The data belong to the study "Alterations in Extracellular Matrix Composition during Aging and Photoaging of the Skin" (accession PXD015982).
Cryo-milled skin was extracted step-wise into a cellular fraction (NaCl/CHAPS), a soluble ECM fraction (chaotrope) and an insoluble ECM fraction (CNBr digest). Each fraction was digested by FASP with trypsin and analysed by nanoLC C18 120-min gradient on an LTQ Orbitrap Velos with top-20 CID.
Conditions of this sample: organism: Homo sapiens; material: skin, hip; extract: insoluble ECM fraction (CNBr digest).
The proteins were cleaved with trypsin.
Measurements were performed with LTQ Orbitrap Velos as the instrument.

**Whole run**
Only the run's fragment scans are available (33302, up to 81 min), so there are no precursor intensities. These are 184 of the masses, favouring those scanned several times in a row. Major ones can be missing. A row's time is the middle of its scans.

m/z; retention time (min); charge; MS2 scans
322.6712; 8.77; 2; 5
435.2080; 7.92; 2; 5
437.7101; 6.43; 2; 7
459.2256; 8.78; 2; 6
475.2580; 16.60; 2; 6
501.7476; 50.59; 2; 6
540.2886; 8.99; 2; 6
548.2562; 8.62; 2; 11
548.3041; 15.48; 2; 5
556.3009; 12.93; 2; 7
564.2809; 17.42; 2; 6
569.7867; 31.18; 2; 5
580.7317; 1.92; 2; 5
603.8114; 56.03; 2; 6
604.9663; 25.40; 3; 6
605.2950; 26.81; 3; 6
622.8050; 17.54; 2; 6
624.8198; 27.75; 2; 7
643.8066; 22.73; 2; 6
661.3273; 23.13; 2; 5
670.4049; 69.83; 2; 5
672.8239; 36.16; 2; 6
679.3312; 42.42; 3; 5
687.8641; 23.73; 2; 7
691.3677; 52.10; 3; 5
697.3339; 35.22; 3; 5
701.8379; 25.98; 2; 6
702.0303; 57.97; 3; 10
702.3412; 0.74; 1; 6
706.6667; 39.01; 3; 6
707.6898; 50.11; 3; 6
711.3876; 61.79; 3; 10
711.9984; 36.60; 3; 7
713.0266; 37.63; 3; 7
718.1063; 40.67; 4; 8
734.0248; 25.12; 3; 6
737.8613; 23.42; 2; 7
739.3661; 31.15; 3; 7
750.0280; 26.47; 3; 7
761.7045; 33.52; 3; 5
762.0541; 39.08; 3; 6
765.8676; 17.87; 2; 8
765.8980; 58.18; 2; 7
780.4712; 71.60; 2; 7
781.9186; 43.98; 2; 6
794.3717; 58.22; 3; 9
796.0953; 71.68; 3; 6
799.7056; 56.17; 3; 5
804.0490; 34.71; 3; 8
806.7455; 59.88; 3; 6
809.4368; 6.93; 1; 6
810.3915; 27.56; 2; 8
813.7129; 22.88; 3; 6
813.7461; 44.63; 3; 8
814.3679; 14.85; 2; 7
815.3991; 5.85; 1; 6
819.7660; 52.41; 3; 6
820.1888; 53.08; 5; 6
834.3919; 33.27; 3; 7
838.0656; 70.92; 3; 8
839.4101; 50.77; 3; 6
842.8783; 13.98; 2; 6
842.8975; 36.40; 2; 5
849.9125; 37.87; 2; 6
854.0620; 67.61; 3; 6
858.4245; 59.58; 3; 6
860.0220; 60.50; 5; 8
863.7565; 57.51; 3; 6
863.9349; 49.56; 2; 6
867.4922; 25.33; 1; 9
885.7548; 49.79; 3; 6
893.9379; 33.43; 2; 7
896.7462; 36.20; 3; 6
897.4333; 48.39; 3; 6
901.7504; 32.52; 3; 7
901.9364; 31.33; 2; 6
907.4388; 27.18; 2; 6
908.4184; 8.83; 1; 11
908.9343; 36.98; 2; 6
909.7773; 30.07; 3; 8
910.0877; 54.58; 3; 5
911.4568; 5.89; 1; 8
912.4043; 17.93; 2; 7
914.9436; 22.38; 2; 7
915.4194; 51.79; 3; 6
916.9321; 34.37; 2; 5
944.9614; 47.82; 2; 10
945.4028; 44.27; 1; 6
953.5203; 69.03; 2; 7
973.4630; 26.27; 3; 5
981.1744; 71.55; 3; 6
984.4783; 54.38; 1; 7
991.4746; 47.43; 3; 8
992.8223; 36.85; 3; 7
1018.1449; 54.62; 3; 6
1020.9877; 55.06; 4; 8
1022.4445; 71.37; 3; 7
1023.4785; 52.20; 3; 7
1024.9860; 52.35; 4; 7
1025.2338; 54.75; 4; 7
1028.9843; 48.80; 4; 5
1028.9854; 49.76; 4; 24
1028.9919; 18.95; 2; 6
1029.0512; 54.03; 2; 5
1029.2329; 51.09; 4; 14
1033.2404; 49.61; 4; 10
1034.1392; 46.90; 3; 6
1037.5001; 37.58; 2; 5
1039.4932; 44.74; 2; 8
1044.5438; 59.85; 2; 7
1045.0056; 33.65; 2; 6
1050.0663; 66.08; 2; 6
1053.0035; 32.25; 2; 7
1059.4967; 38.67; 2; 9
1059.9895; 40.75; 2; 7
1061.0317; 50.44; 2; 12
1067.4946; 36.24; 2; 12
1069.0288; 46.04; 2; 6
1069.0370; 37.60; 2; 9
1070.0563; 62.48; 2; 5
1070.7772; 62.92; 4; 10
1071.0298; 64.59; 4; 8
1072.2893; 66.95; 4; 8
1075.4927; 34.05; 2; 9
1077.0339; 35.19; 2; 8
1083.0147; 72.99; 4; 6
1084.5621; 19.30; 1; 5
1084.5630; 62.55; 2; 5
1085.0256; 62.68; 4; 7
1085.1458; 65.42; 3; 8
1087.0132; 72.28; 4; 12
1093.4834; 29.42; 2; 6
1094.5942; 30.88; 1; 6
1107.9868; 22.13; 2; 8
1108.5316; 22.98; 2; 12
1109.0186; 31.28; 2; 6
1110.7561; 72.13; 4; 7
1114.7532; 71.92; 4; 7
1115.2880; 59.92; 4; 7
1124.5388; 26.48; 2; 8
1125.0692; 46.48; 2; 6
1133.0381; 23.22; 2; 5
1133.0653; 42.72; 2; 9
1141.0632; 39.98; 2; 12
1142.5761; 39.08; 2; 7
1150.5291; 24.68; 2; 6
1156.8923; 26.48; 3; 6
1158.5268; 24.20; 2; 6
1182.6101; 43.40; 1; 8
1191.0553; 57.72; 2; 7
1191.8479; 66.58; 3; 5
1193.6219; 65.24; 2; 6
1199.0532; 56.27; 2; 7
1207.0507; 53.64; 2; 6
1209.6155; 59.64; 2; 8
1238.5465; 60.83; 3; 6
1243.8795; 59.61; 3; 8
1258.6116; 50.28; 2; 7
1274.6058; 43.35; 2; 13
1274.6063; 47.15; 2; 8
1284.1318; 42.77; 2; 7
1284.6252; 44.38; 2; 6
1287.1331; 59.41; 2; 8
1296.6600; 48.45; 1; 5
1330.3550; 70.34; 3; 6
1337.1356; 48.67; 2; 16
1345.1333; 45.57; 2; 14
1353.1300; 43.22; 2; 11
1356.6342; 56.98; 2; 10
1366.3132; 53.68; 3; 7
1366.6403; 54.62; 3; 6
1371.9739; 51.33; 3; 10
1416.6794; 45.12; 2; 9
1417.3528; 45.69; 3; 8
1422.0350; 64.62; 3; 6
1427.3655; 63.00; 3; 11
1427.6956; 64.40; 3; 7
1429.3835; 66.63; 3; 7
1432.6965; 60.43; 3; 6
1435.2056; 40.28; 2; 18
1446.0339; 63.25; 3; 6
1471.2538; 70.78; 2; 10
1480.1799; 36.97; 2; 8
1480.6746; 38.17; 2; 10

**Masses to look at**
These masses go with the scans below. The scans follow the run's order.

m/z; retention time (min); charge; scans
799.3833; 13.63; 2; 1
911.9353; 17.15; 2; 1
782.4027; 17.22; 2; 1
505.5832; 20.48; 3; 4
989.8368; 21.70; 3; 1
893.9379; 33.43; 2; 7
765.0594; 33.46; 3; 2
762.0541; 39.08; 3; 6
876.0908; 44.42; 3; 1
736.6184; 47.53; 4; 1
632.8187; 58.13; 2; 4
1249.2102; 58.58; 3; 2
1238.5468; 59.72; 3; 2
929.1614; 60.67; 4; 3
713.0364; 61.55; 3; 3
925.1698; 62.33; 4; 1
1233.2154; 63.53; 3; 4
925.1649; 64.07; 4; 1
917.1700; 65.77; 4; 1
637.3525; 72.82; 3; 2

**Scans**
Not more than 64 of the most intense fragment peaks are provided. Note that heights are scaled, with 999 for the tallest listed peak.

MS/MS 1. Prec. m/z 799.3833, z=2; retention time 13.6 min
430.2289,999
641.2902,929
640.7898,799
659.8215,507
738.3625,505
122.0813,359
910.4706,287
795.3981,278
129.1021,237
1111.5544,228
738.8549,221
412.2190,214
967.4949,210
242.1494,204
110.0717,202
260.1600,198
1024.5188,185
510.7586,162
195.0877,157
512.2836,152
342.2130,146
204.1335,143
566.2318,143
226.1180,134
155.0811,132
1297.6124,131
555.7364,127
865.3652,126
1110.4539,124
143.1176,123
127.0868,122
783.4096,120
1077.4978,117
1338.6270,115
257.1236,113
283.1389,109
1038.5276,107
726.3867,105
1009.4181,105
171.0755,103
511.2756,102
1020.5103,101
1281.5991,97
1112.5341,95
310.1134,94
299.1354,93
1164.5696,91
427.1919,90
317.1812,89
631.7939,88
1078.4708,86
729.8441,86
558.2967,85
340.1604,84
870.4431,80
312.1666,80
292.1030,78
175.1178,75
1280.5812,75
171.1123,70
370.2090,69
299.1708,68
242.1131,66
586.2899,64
Fragment ions: 175.1178 -> y1, 558.2967 -> y6, 726.3867 -> y8, 783.4096 -> y9, 870.4431 -> y10, 967.4949 -> y11, 1024.5188 -> y12, 1111.5544 -> y13, 1297.6124 -> y15, 1280.5812 -> y15-NH3, 640.7898 -> y15-NH3++, 283.1389 -> b3-H2O, 340.1604 -> b4-H2O, 641.2902 -> y15-NH3++ iso1
Best candidate: GDKGESGPSGPAGPTGAR, high, 99%

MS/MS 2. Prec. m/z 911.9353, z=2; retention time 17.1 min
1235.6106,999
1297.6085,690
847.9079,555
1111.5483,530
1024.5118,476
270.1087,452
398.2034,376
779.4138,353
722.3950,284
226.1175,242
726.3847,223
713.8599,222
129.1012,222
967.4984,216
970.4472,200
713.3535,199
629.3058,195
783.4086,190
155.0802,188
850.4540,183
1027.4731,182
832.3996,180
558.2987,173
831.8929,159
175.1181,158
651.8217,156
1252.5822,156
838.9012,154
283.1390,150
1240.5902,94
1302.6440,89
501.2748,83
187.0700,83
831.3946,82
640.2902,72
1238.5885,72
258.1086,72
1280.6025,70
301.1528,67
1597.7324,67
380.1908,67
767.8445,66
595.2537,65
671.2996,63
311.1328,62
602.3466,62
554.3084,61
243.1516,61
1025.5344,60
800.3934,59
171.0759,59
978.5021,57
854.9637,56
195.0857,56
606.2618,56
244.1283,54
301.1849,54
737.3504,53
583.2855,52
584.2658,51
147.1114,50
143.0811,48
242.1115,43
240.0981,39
Relative to scan 1, the neutral mass is about 225.10 Da heavier. Recurring here: scan 1's y1, y6, y8, y9, y11, y12, y13 and y15.
Fragment ions: 175.1181 -> y1, 501.2748 -> y5, 558.2987 -> y6, 726.3847 -> y8, 783.4086 -> y9, 967.4984 -> y11, 1024.5118 -> y12, 1111.5483 -> y13, 1240.5902 -> y14, 1297.6085 -> y15, 713.3535 -> y16++, 1597.7324 -> y18, 847.9079 -> y19++, 226.1175 -> b3, 283.1390 -> b4, 583.2855 -> b7, 838.9012 -> y19-H2O++, 155.0802 -> internal-PG, 187.0700 -> internal-GE, 242.1115 -> internal-SGP, 244.1283 -> internal-DK, 270.1087 -> internal-PGD, 398.2034 -> internal-PGDK, 584.2658 -> internal-PGDKGE, 713.8599 -> y16++ iso1
Best candidate: GAPGDKGESGPSGPAGPTGAR, high, 99%

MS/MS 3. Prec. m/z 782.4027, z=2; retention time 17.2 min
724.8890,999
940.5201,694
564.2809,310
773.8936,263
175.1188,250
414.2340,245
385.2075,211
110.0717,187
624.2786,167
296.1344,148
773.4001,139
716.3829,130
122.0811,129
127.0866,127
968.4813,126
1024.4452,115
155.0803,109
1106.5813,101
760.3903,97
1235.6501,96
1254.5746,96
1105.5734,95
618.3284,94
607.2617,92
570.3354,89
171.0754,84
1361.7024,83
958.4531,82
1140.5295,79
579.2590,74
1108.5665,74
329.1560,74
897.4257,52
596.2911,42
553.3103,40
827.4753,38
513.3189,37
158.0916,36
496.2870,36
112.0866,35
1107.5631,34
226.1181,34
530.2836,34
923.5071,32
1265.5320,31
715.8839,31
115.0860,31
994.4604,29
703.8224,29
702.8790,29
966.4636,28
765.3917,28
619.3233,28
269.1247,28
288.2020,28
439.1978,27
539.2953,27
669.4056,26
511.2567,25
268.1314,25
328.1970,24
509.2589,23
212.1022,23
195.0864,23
Fragment ions: 175.1188 -> y1, 288.2020 -> y2, 513.3189 -> y5, 570.3354 -> y6, 669.4056 -> y7, 827.4753 -> y9, 414.2340 -> y9++, 940.5201 -> y10, 539.2953 -> y11++, 1235.6501 -> y13, 618.3284 -> y13++, 724.8890 -> y15++, 329.1560 -> b3, 624.2786 -> b6, 994.4604 -> b10, 158.0916 -> y1-NH3, 328.1970 -> y3-NH3, 496.2870 -> y5-NH3, 553.3103 -> y6-NH3, 923.5071 -> y10-NH3, 530.2836 -> y11-H2O++, 715.8839 -> y15-H2O++, 716.3829 -> y15-NH3++, 607.2617 -> b6-NH3, 439.1978 -> b9-H2O++, 596.2911 -> a6, 773.4001 -> p-H2O++, 773.8936 -> p-NH3++, 127.0866 -> internal-GP-CO, 155.0803 -> internal-GP, 171.0754 -> internal-P[+15.9949]G, 195.0864 -> internal-GH, 226.1181 -> internal-GPA, 296.1344 -> internal-TGH, 110.0717 -> imm(H), 112.0866 -> imm(R-NH3)
Best candidate: DGRTGHP[+15.9949]GTVGPAGIR, fairly high, 90%

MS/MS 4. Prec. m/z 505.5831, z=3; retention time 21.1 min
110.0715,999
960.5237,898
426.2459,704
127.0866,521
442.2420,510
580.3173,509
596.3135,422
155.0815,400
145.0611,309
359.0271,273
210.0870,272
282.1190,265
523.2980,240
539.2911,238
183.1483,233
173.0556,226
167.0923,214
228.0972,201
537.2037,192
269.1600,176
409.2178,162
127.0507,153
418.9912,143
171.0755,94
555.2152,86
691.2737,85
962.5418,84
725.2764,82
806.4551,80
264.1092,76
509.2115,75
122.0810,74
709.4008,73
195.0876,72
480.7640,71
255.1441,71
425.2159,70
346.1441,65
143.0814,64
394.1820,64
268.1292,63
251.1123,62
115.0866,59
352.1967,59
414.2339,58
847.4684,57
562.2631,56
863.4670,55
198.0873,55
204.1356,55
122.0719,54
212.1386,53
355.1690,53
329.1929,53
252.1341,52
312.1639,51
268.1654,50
Fragment ions: 329.1929 -> y3, 442.2420 -> y4, 539.2911 -> y5, 596.3135 -> y6, 709.4008 -> y7, 806.4551 -> y8, 863.4670 -> y9, 960.5237 -> y10, 480.7640 -> y10++, 173.0556 -> b2, 555.2152 -> b6, 255.1441 -> y2-NH3, 312.1639 -> y3-NH3, 425.2159 -> y4-NH3, 537.2037 -> b6-H2O, 691.2737 -> b8-H2O, 346.1441 -> b8-H2O++, 145.0611 -> a2, 127.0866 -> internal-PG-CO, 143.0814 -> internal-P[+15.9949]G-CO, 155.0815 -> internal-PG, 167.0923 -> internal-GH-CO, 171.0755 -> internal-P[+15.9949]G, 195.0876 -> internal-GH, 252.1341 -> internal-PGP, 264.1092 -> internal-SGH-H2O, 268.1292 -> internal-GPP[+15.9949], 268.1654 -> internal-GPI, 282.1190 -> internal-SGH, 110.0715 -> imm(H)
Best candidate: DGTSGHPGPIGPP[+15.9949]GPR, medium, 65%; else DGTSGHPGPIGP[+15.9949]PGPR, very low, 5%
Localization is not certain.

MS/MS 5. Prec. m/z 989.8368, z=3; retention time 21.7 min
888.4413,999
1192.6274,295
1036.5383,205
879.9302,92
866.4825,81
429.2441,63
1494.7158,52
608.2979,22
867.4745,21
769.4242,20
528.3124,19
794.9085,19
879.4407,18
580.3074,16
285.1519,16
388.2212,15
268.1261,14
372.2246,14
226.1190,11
Fragment ions: none
Best candidate: none found

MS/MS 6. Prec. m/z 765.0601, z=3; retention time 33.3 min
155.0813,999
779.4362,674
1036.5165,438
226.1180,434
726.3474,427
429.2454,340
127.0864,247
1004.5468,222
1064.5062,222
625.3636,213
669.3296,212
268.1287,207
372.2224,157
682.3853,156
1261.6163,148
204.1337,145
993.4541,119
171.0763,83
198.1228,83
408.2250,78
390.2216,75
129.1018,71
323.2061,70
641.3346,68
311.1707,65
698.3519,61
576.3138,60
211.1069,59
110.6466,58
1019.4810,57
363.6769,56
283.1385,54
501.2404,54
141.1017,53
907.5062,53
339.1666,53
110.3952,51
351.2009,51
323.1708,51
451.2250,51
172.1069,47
Fragment ions: 204.1337 -> y2, 372.2224 -> y4, 429.2454 -> y5, 625.3636 -> y7, 682.3853 -> y8, 779.4362 -> y9, 390.2216 -> y9++, 1004.5468 -> y12, 501.2404 -> b5, 1064.5062 -> b12, 129.1018 -> y1-H2O, 1036.5165 -> b25-H2O++, 127.0864 -> internal-GP-CO, 155.0813 -> internal-GP, 226.1180 -> internal-PGA, 283.1385 -> internal-GAPG, 311.1707 -> internal-GPVG, 323.1708 -> internal-PPGA, 339.1666 -> internal-PSGP, 351.2009 -> internal-PGPV, 408.2250 -> internal-PGPVG, 451.2250 -> internal-PGAPGA
Best candidate: RGETGPSGPPGAPGAPGAPGPVGPAGK, fairly high, 90%

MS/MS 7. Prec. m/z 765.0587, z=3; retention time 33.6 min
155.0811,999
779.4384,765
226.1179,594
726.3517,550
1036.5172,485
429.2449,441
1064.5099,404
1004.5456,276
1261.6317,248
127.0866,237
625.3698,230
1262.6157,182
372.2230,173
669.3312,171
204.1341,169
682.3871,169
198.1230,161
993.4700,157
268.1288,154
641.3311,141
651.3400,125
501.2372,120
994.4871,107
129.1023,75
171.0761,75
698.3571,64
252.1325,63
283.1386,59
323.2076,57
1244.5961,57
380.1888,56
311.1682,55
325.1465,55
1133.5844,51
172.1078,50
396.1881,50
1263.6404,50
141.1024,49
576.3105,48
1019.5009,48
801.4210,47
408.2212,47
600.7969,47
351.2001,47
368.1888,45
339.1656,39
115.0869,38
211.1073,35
The same precursor as scan 6 and at about the same time. The peaks in common include that scan's b12, y2, y4, y5, y7, y8, y9 and y12.
Fragment ions: 204.1341 -> y2, 372.2230 -> y4, 429.2449 -> y5, 625.3698 -> y7, 682.3871 -> y8, 779.4384 -> y9, 1004.5456 -> y12, 501.2372 -> b5, 993.4700 -> b11, 1064.5099 -> b12, 129.1023 -> y1-H2O, 1036.5172 -> b25-H2O++, 127.0866 -> internal-GP-CO, 155.0811 -> internal-GP, 226.1179 -> internal-PGA, 252.1325 -> internal-GPP, 283.1386 -> internal-GAPG, 311.1682 -> internal-GPVG, 339.1656 -> internal-PSGP, 351.2001 -> internal-PGPV, 380.1888 -> internal-PGAPG, 408.2212 -> internal-PGPVG
Best candidate: RGETGPSGPPGAPGAPGAPGPVGPAGK, fairly high, 90%

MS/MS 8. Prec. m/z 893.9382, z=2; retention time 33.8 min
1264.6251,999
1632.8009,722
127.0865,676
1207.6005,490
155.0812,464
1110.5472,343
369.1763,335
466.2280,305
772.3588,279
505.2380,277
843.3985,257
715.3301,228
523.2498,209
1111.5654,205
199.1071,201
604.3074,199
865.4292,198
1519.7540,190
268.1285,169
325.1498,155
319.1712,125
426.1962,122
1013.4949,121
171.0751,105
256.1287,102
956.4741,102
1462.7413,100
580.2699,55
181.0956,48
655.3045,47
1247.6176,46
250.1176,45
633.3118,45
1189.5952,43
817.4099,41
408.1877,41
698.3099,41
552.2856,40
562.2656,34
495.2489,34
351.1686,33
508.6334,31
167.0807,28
Fragment ions: none
Best candidate: no reliable match

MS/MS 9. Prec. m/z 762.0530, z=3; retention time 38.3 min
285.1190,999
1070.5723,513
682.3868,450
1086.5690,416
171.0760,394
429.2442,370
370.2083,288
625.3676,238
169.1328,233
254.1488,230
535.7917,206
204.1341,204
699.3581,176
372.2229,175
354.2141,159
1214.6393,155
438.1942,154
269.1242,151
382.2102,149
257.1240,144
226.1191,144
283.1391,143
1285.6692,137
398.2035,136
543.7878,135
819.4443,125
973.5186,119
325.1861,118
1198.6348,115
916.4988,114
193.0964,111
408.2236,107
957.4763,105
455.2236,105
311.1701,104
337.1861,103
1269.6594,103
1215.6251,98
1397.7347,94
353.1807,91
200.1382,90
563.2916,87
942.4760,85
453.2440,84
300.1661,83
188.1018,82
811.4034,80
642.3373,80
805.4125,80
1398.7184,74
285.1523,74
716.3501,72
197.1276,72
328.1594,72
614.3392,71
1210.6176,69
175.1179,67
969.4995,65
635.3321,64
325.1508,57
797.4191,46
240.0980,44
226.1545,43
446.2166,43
Fragment ions: 204.1341 -> y2, 372.2229 -> y4, 429.2442 -> y5, 625.3676 -> y7, 682.3868 -> y8, 819.4443 -> y9, 916.4988 -> y10, 973.5186 -> y11, 1070.5723 -> y12, 535.7917 -> y12++, 1198.6348 -> y14, 1269.6594 -> y15, 635.3321 -> y15++, 1397.7347 -> y17, 699.3581 -> y17++, 805.4125 -> y19++, 354.2141 -> y4-H2O, 193.0964 -> a2, 226.1191 -> internal-GAP, 254.1488 -> internal-GPV, 257.1240 -> internal-GAAG, 283.1391 -> internal-GAPG, 285.1190 -> internal-P[+15.9949]GN, 311.1701 -> internal-GPVG, 325.1861 -> internal-VGPA, 398.2035 -> internal-P[+15.9949]GNI, 446.2166 -> internal-PGPHG, 455.2236 -> internal-P[+15.9949]GNIG
Best candidate: GYP[+15.9949]GNIGP[+15.9949]VGAAGAPGPHGPVGPAGK, low, 60%; else GYP[+15.9949]GNIGPVGAAGAP[+15.9949]GPHGPVGPAGK, very low, 10%
Localization is not certain.

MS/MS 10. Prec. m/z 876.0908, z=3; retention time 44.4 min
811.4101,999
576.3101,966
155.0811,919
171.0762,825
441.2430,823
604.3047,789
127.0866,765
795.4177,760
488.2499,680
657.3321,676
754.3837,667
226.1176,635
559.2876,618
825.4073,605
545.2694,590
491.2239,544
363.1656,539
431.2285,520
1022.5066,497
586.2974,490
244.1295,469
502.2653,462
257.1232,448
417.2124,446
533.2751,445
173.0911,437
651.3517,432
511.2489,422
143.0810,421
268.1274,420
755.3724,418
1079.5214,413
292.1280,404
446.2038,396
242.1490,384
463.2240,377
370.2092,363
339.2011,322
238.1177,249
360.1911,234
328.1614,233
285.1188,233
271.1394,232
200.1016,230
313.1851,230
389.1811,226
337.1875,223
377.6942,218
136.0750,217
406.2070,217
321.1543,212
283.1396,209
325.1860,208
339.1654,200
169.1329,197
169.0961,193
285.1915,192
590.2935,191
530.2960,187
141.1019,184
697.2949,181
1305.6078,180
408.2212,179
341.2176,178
Fragment ions: 463.2240 -> y10++, 1022.5066 -> y11, 1079.5214 -> y12, 795.4177 -> y17++, 155.0811 -> b2, 244.1295 -> y2-NH3, 257.1232 -> y5-NH3++, 1305.6078 -> y14-NH3, 127.0866 -> a2
Best candidate: GPPGESGAAGPTGPIGSRGPSGPPGPDGNK picked at isotope +1, low, 60%

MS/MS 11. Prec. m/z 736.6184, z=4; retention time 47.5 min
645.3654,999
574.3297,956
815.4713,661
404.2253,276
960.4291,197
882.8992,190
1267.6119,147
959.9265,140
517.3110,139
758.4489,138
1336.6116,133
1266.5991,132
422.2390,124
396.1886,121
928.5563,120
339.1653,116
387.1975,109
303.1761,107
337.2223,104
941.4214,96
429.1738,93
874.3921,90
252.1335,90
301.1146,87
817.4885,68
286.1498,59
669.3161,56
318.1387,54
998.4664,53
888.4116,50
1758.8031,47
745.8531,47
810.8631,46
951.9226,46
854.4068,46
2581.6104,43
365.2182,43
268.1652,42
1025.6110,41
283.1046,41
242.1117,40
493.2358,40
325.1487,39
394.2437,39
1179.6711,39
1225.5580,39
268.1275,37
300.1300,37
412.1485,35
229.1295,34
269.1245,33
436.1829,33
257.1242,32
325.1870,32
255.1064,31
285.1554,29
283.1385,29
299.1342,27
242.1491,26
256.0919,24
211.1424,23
Fragment ions: 303.1761 -> y3, 404.2253 -> y4, 517.3110 -> y5, 574.3297 -> y6, 645.3654 -> y7, 758.4489 -> y8, 815.4713 -> y9, 928.5563 -> y10, 1025.6110 -> y11, 1179.6711 -> y13, 301.1146 -> b4, 429.1738 -> b5, 882.8992 -> b20++, 959.9265 -> b22++, 229.1295 -> y2-NH3, 286.1498 -> y3-NH3, 387.1975 -> y4-NH3, 283.1046 -> b4-H2O, 412.1485 -> b5-NH3, 874.3921 -> b20-NH3++, 211.1424 -> internal-PL, 242.1117 -> internal-QP[+15.9949], 242.1491 -> internal-GIA, 252.1335 -> internal-PGP, 257.1242 -> internal-AGQ, 268.1275 -> internal-GPP[+15.9949], 268.1652 -> internal-GPL, 283.1385 -> internal-QGP, 299.1342 -> internal-GQP[+15.9949], 325.1487 -> internal-GPP[+15.9949]G, 325.1870 -> internal-GPLG, 339.1653 -> internal-PP[+15.9949]GA, 365.2182 -> internal-PGPL, 396.1886 -> internal-QGPP[+15.9949], 422.2390 -> internal-PGPLG, 493.2358 -> internal-PP[+15.9949]GAPG, 960.4291 -> b22++ iso1
Best candidate: GDAGQP[+15.9949]GEKGSP[+15.9949]GAQGPP[+15.9949]GAPGPLGIAGITGAR, very low, 10%; else GDAGQP[+15.9949]GEKGSPGAQGPP[+15.9949]GAP[+15.9949]GPLGIAGITGAR, very low, 10%; else GDAGQPGEKGSP[+15.9949]GAQGPP[+15.9949]GAP[+15.9949]GPLGIAGITGAR, very low, 10%
Localization is not certain.

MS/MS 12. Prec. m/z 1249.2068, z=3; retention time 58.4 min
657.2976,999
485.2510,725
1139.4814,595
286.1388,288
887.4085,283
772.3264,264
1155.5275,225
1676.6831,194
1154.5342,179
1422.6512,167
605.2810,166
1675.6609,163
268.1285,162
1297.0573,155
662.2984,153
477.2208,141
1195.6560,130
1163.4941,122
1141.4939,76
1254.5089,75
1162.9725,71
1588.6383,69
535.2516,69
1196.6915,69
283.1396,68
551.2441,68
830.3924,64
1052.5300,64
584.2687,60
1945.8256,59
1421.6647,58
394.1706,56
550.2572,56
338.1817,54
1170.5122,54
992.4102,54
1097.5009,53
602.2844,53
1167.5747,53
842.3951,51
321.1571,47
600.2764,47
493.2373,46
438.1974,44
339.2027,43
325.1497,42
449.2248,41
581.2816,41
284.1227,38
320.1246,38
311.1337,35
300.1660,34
Fragment ions: 338.1817 -> y2, 485.2510 -> y3, 600.2764 -> y4, 657.2976 -> y5, 772.3264 -> y6, 992.4102 -> y8, 1139.4814 -> y9, 1254.5089 -> y10, 1588.6383 -> y14, 1675.6609 -> y15, 283.1396 -> b3, 477.2208 -> b5, 605.2810 -> b6, 662.2984 -> b7, 830.3924 -> b9, 887.4085 -> b10, 1097.5009 -> b12, 1154.5342 -> b13, 1421.6647 -> b16, 321.1571 -> y2-NH3, 449.2248 -> a5, 268.1285 -> internal-GPP[+15.9949], 284.1227 -> internal-P[+15.9949]GP[+15.9949], 320.1246 -> internal-DFG, 325.1497 -> internal-GPP[+15.9949]G, 438.1974 -> internal-P[+15.9949]GP[+15.9949]PG, 493.2373 -> internal-PAGPP[+15.9949]G, 535.2516 -> internal-PP[+15.9949]GP[+15.9949]PG, 551.2441 -> internal-P[+15.9949]GP[+15.9949]PGP[+15.9949], 1155.5275 -> b13 iso1
Best candidate: GPQGHQGPAGPP[+15.9949]GP[+15.9949]PGP[+15.9949]P[+15.9949]GP[+15.9949]PGVSGGGYDFGYDGDFYR, very low, 15%; else GPQGHQGPAGP[+15.9949]PGPP[+15.9949]GP[+15.9949]P[+15.9949]GP[+15.9949]PGVSGGGYDFGYDGDFYR, very low, 15%; else GPQGHQGPAGP[+15.9949]PGP[+15.9949]PGPP[+15.9949]GP[+15.9949]P[+15.9949]GVSGGGYDFGYDGDFYR, very low, 15%; else GPQGHQGPAGP[+15.9949]PGP[+15.9949]PGP[+15.9949]P[+15.9949]GPP[+15.9949]GVSGGGYDFGYDGDFYR, very low, 15%
Localization is not certain.

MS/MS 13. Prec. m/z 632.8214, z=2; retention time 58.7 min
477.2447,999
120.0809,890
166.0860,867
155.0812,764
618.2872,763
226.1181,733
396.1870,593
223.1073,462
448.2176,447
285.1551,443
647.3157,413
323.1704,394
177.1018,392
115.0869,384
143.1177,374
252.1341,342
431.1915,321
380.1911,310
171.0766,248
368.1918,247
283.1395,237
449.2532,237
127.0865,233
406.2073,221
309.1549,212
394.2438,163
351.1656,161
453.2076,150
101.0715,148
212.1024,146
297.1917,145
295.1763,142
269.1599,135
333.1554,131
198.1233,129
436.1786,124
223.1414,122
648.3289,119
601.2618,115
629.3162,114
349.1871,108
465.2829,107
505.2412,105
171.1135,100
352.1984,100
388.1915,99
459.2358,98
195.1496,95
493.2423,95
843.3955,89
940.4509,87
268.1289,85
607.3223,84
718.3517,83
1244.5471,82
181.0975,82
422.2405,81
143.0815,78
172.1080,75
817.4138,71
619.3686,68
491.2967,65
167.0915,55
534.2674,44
Fragment ions: 166.0860 -> y1, 223.1073 -> y2, 351.1656 -> y3, 448.2176 -> y4, 505.2412 -> y5, 843.3955 -> y9, 940.4509 -> y10, 171.1135 -> b2, 422.2405 -> b5, 817.4138 -> b10, 333.1554 -> y3-H2O, 431.1915 -> y4-NH3, 143.1177 -> a2, 394.2438 -> a5, 252.1341 -> internal-PGP, 283.1395 -> internal-GPQ, 309.1549 -> internal-GPPG, 349.1871 -> internal-PGPP, 380.1911 -> internal-PGPQ, 396.1870 -> internal-PGSPG, 406.2073 -> internal-PGPPG, 493.2423 -> internal-PGPPGS, 101.0715 -> imm(Q), 120.0809 -> imm(F), 167.0915 -> y1 iso1
Best candidate: GIPGPPGSPGPQGF, high, 99%

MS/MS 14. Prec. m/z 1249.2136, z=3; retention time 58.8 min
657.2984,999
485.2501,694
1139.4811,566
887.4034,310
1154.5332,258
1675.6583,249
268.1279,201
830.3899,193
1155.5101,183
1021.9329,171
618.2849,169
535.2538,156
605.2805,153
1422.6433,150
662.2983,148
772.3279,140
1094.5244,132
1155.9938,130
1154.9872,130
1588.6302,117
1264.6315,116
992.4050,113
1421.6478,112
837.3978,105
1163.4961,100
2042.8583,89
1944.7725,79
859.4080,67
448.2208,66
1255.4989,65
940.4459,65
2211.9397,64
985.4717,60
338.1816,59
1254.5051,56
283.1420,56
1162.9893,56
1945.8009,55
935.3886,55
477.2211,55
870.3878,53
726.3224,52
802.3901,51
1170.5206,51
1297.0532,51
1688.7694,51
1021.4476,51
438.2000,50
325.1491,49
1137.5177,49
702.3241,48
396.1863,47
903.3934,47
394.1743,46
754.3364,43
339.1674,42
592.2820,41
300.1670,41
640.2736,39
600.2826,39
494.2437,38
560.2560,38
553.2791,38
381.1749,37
Fragment ions: 338.1816 -> y2, 485.2501 -> y3, 600.2826 -> y4, 657.2984 -> y5, 772.3279 -> y6, 935.3886 -> y7, 992.4050 -> y8, 1139.4811 -> y9, 1254.5051 -> y10, 1588.6302 -> y14, 1675.6583 -> y15, 1944.7725 -> y18, 1021.4476 -> y19++, 2211.9397 -> y21, 1162.9893 -> y22++, 283.1420 -> b3, 477.2211 -> b5, 605.2805 -> b6, 662.2983 -> b7, 830.3899 -> b9, 887.4034 -> b10, 1154.5332 -> b13, 1421.6478 -> b16, 640.2736 -> y5-NH3, 870.3878 -> b10-NH3, 1137.5177 -> b13-NH3, 702.3241 -> b16-H2O++, 802.3901 -> a9, 268.1279 -> internal-GPP[+15.9949], 325.1491 -> internal-GPP[+15.9949]G, 339.1674 -> internal-AGPP[+15.9949], 381.1749 -> internal-PP[+15.9949]GP[+15.9949], 438.2000 -> internal-P[+15.9949]GP[+15.9949]PG, 535.2538 -> internal-PP[+15.9949]GP[+15.9949]PG, 1163.4961 -> y22++ iso1, 1255.4989 -> y10 iso1, 1422.6433 -> b16 iso1
Best candidate: GPQGHQGPAGPP[+15.9949]GP[+15.9949]PGP[+15.9949]P[+15.9949]GPP[+15.9949]GVSGGGYDFGYDGDFYR, very low, 30%; else GPQGHQGPAGP[+15.9949]PGPP[+15.9949]GP[+15.9949]P[+15.9949]GPP[+15.9949]GVSGGGYDFGYDGDFYR, very low, 30%; else GPQGHQGPAGP[+15.9949]P[+15.9949]GPPGP[+15.9949]P[+15.9949]GPP[+15.9949]GVSGGGYDFGYDGDFYR, very low, 5%
Localization is not certain.

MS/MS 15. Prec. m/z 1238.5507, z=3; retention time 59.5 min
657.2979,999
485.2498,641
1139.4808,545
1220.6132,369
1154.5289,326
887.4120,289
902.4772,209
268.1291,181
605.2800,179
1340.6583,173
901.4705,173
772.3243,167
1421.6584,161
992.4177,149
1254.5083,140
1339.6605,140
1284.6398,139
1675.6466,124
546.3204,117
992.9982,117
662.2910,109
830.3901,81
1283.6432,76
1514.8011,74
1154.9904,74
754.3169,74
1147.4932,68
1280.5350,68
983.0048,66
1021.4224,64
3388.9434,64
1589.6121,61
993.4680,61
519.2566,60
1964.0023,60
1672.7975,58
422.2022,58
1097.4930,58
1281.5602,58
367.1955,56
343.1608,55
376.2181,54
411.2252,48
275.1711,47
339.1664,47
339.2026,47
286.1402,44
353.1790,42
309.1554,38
Fragment ions: 485.2498 -> y3, 657.2979 -> y5, 772.3243 -> y6, 992.4177 -> y8, 1139.4808 -> y9, 1254.5083 -> y10, 1675.6466 -> y15, 1021.4224 -> y19++, 1280.5350 -> y25++, 605.2800 -> b6, 662.2910 -> b7, 830.3901 -> b9, 887.4120 -> b10, 1097.4930 -> b12, 1154.5289 -> b13, 1421.6584 -> b16, 1672.7975 -> b19, 754.3169 -> y6-H2O, 268.1291 -> internal-GP[+15.9949]P, 309.1554 -> internal-GPPG, 339.1664 -> internal-PAGP[+15.9949], 367.1955 -> internal-P[+15.9949]PGV, 422.2022 -> internal-PGPP[+15.9949]G, 519.2566 -> internal-PGPP[+15.9949]GP
Best candidate: GPQGHQGPAGP[+15.9949]PGPP[+15.9949]GPPGP[+15.9949]PGVSGGGYDFGYDGDFYR, very low, 15%; else GPQGHQGPAGPP[+15.9949]GPPGP[+15.9949]PGP[+15.9949]PGVSGGGYDFGYDGDFYR, very low, 5%; else GPQGHQGPAGP[+15.9949]PGPPGPP[+15.9949]GP[+15.9949]PGVSGGGYDFGYDGDFYR, very low, 5%; else GPQGHQGPAGP[+15.9949]PGPPGP[+15.9949]PGPP[+15.9949]GVSGGGYDFGYDGDFYR, very low, 5%
Localization is not certain.

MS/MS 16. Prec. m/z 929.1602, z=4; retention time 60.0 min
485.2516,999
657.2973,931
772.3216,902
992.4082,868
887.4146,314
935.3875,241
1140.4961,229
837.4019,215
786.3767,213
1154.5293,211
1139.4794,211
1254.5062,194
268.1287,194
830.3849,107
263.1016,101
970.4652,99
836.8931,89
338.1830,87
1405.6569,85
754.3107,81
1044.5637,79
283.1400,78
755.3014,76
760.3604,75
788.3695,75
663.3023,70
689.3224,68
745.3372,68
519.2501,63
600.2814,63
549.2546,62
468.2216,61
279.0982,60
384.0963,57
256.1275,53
Fragment ions: 338.1830 -> y2, 485.2516 -> y3, 600.2814 -> y4, 657.2973 -> y5, 772.3216 -> y6, 935.3875 -> y7, 992.4082 -> y8, 1139.4794 -> y9, 1254.5062 -> y10, 283.1400 -> b3, 830.3849 -> b9, 887.4146 -> b10, 549.2546 -> b12++, 1154.5293 -> b13, 1405.6569 -> b16, 836.8931 -> b19++, 970.4652 -> b22++, 468.2216 -> y3-NH3, 754.3107 -> y6-H2O, 755.3014 -> y6-NH3, 263.1016 -> internal-DF, 268.1287 -> internal-GP[+15.9949]P, 279.0982 -> internal-YD
Best candidate: GPQGHQGPAGP[+15.9949]PGPPGPP[+15.9949]GP[+15.9949]PGVSGGGYDFGYDGDFYR, very low, 10%; else GPQGHQGPAGP[+15.9949]PGPPGP[+15.9949]PGPP[+15.9949]GVSGGGYDFGYDGDFYR, very low, 10%; else GPQGHQGPAGPP[+15.9949]GPPGP[+15.9949]PGP[+15.9949]PGVSGGGYDFGYDGDFYR, very low, 10%
Localization is not certain.

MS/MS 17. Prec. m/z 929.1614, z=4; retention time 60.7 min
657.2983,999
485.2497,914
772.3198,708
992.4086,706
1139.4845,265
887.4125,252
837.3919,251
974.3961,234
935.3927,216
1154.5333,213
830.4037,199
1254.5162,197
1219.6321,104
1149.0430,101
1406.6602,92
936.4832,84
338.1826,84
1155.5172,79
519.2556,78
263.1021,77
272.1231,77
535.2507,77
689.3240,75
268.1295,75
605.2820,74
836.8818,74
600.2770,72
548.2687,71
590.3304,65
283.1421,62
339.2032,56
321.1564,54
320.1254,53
Fragment ions: none
Best candidate: unidentified

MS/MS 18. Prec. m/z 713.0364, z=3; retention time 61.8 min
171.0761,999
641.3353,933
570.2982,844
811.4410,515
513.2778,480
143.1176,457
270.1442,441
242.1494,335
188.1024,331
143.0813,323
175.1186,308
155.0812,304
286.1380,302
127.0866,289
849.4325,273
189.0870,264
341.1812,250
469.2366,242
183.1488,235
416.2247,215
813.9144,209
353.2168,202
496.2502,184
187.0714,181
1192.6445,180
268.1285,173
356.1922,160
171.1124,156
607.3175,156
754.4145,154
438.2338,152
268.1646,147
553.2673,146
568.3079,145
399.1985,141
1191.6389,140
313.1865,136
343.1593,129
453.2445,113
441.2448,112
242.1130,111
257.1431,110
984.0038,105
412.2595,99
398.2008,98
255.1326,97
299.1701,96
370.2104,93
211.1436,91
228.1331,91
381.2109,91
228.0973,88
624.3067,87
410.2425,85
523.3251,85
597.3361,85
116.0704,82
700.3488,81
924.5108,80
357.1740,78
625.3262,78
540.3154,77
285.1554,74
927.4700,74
Fragment ions: 175.1186 -> y1, 641.3353 -> y7, 813.9144 -> y18++, 984.0038 -> y22++, 171.1124 -> b2, 268.1646 -> b3, 568.3079 -> b7, 754.4145 -> b9, 624.3067 -> y7-NH3, 143.1176 -> a2, 540.3154 -> a7, 242.1130 -> internal-SGP, 341.1812 -> internal-PGVS, 398.2008 -> internal-PGVSG
Best candidate: GIPGVSGSVGEPGPIGISGPPGAR with a sodium ion in place of a proton (+21.982 Da) (unlocalised), low, 40%

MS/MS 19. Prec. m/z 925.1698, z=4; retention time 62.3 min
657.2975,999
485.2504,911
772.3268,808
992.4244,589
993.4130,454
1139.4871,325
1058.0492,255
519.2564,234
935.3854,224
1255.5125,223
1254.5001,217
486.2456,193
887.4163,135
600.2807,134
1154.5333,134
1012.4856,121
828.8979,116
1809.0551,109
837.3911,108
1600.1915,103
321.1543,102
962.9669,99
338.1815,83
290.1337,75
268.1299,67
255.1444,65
Fragment ions: none
Best candidate: no peptide assigned

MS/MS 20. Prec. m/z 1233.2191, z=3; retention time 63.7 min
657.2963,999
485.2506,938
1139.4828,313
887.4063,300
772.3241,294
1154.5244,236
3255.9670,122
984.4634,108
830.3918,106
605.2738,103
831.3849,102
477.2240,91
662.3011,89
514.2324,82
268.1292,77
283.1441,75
Fragment ions: 485.2506 -> y3, 657.2963 -> y5, 772.3241 -> y6, 1139.4828 -> y9, 283.1441 -> b3, 477.2240 -> b5, 605.2738 -> b6, 662.3011 -> b7, 830.3918 -> b9, 887.4063 -> b10, 984.4634 -> b11, 1154.5244 -> b13, 268.1292 -> internal-GPP[+15.9949]
Best candidate: GPQGHQGPAGPP[+15.9949]GPP[+15.9949]GPPGPPGVSGGGYDFGYDGDFYR, very low, 10%; else GPQGHQGPAGPP[+15.9949]GPPGPP[+15.9949]GPPGVSGGGYDFGYDGDFYR, very low, 10%; else GPQGHQGPAGPP[+15.9949]GPPGPPGPP[+15.9949]GVSGGGYDFGYDGDFYR, very low, 10%
Localization is not certain.

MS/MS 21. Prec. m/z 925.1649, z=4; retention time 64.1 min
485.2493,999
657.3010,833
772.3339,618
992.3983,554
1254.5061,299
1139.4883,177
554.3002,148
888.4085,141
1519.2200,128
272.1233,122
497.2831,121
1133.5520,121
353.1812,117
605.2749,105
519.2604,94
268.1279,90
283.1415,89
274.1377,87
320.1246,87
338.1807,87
Fragment ions: none
Best candidate: no confident match

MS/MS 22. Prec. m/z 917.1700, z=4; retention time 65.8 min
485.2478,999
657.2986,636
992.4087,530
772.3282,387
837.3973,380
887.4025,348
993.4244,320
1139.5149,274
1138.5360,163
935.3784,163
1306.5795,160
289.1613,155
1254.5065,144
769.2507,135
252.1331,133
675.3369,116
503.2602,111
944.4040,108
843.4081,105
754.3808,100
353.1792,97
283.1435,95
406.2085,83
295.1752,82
Fragment ions: 485.2478 -> y3, 657.2986 -> y5, 772.3282 -> y6, 935.3784 -> y7, 992.4087 -> y8, 1254.5065 -> y10, 283.1435 -> b3, 887.4025 -> b10, 1138.5360 -> b13, 252.1331 -> internal-GPP, 406.2085 -> internal-PGPPG, 503.2602 -> internal-PPGPPG
Best candidate: GPQGHQGPAGPPGPPGPPGPPGVSGGGYDFGYDGDFYR, low, 60%

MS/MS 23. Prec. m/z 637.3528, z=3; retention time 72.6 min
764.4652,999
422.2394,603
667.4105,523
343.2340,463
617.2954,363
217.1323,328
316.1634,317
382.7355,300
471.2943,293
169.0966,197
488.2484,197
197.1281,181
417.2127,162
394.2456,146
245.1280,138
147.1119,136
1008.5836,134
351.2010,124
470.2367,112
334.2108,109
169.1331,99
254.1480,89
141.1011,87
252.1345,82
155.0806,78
Fragment ions: 147.1119 -> y1, 343.2340 -> y3, 471.2943 -> y5, 667.4105 -> y7, 334.2108 -> y7++, 764.4652 -> y8, 382.7355 -> y8++, 1008.5836 -> y10, 169.0966 -> b2, 316.1634 -> b3, 417.2127 -> b4, 488.2484 -> b5, 617.2954 -> b6, 470.2367 -> b5-H2O, 141.1011 -> a2, 169.1331 -> internal-PV-CO, 197.1281 -> internal-PV, 217.1323 -> internal-PF-CO, 245.1280 -> internal-PF, 254.1480 -> internal-PVG, 351.2010 -> internal-PPVG, 422.2394 -> internal-PPVGA
Best candidate: PAFTAELTAPFPPVGAPVK, high, 99%

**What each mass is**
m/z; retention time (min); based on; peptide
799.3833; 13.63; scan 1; GDKGESGPSGPAGPTGAR
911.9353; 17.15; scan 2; GAPGDKGESGPSGPAGPTGAR
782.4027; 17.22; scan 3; DGRTGHP[+15.9949]GTVGPAGIR
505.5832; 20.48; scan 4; DGTSGHPGPIGPP[+15.9949]GPR (uncertain)
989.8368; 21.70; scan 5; unlabelled
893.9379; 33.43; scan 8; unlabelled
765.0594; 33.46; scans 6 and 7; RGETGPSGPPGAPGAPGAPGPVGPAGK
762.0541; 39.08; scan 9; GYP[+15.9949]GNIGP[+15.9949]VGAAGAPGPHGPVGPAGK (uncertain)
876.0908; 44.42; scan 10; GPPGESGAAGPTGPIGSRGPSGPPGPDGNK picked at isotope +1 (uncertain)
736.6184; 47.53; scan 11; GDAGQP[+15.9949]GEKGSP[+15.9949]GAQGPP[+15.9949]GAPGPLGIAGITGAR (only a guess)
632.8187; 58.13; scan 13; GIPGPPGSPGPQGF
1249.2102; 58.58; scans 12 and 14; GPQGHQGPAGPP[+15.9949]GP[+15.9949]PGP[+15.9949]P[+15.9949]GPP[+15.9949]GVSGGGYDFGYDGDFYR (only a guess)
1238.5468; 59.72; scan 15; GPQGHQGPAGP[+15.9949]PGPP[+15.9949]GPPGP[+15.9949]PGVSGGGYDFGYDGDFYR (only a guess)
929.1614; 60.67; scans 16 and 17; GPQGHQGPAGP[+15.9949]PGPPGPP[+15.9949]GP[+15.9949]PGVSGGGYDFGYDGDFYR (only a guess)
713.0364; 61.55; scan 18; GIPGVSGSVGEPGPIGISGPPGAR with a sodium ion in place of a proton (+21.982 Da); the site is not settled (only a guess)
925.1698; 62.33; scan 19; unlabelled
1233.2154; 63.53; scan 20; GPQGHQGPAGPP[+15.9949]GPP[+15.9949]GPPGPPGVSGGGYDFGYDGDFYR (only a guess)
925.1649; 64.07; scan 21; unlabelled
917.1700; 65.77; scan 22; GPQGHQGPAGPPGPPGPPGPPGVSGGGYDFGYDGDFYR (uncertain)
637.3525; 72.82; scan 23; PAFTAELTAPFPPVGAPVK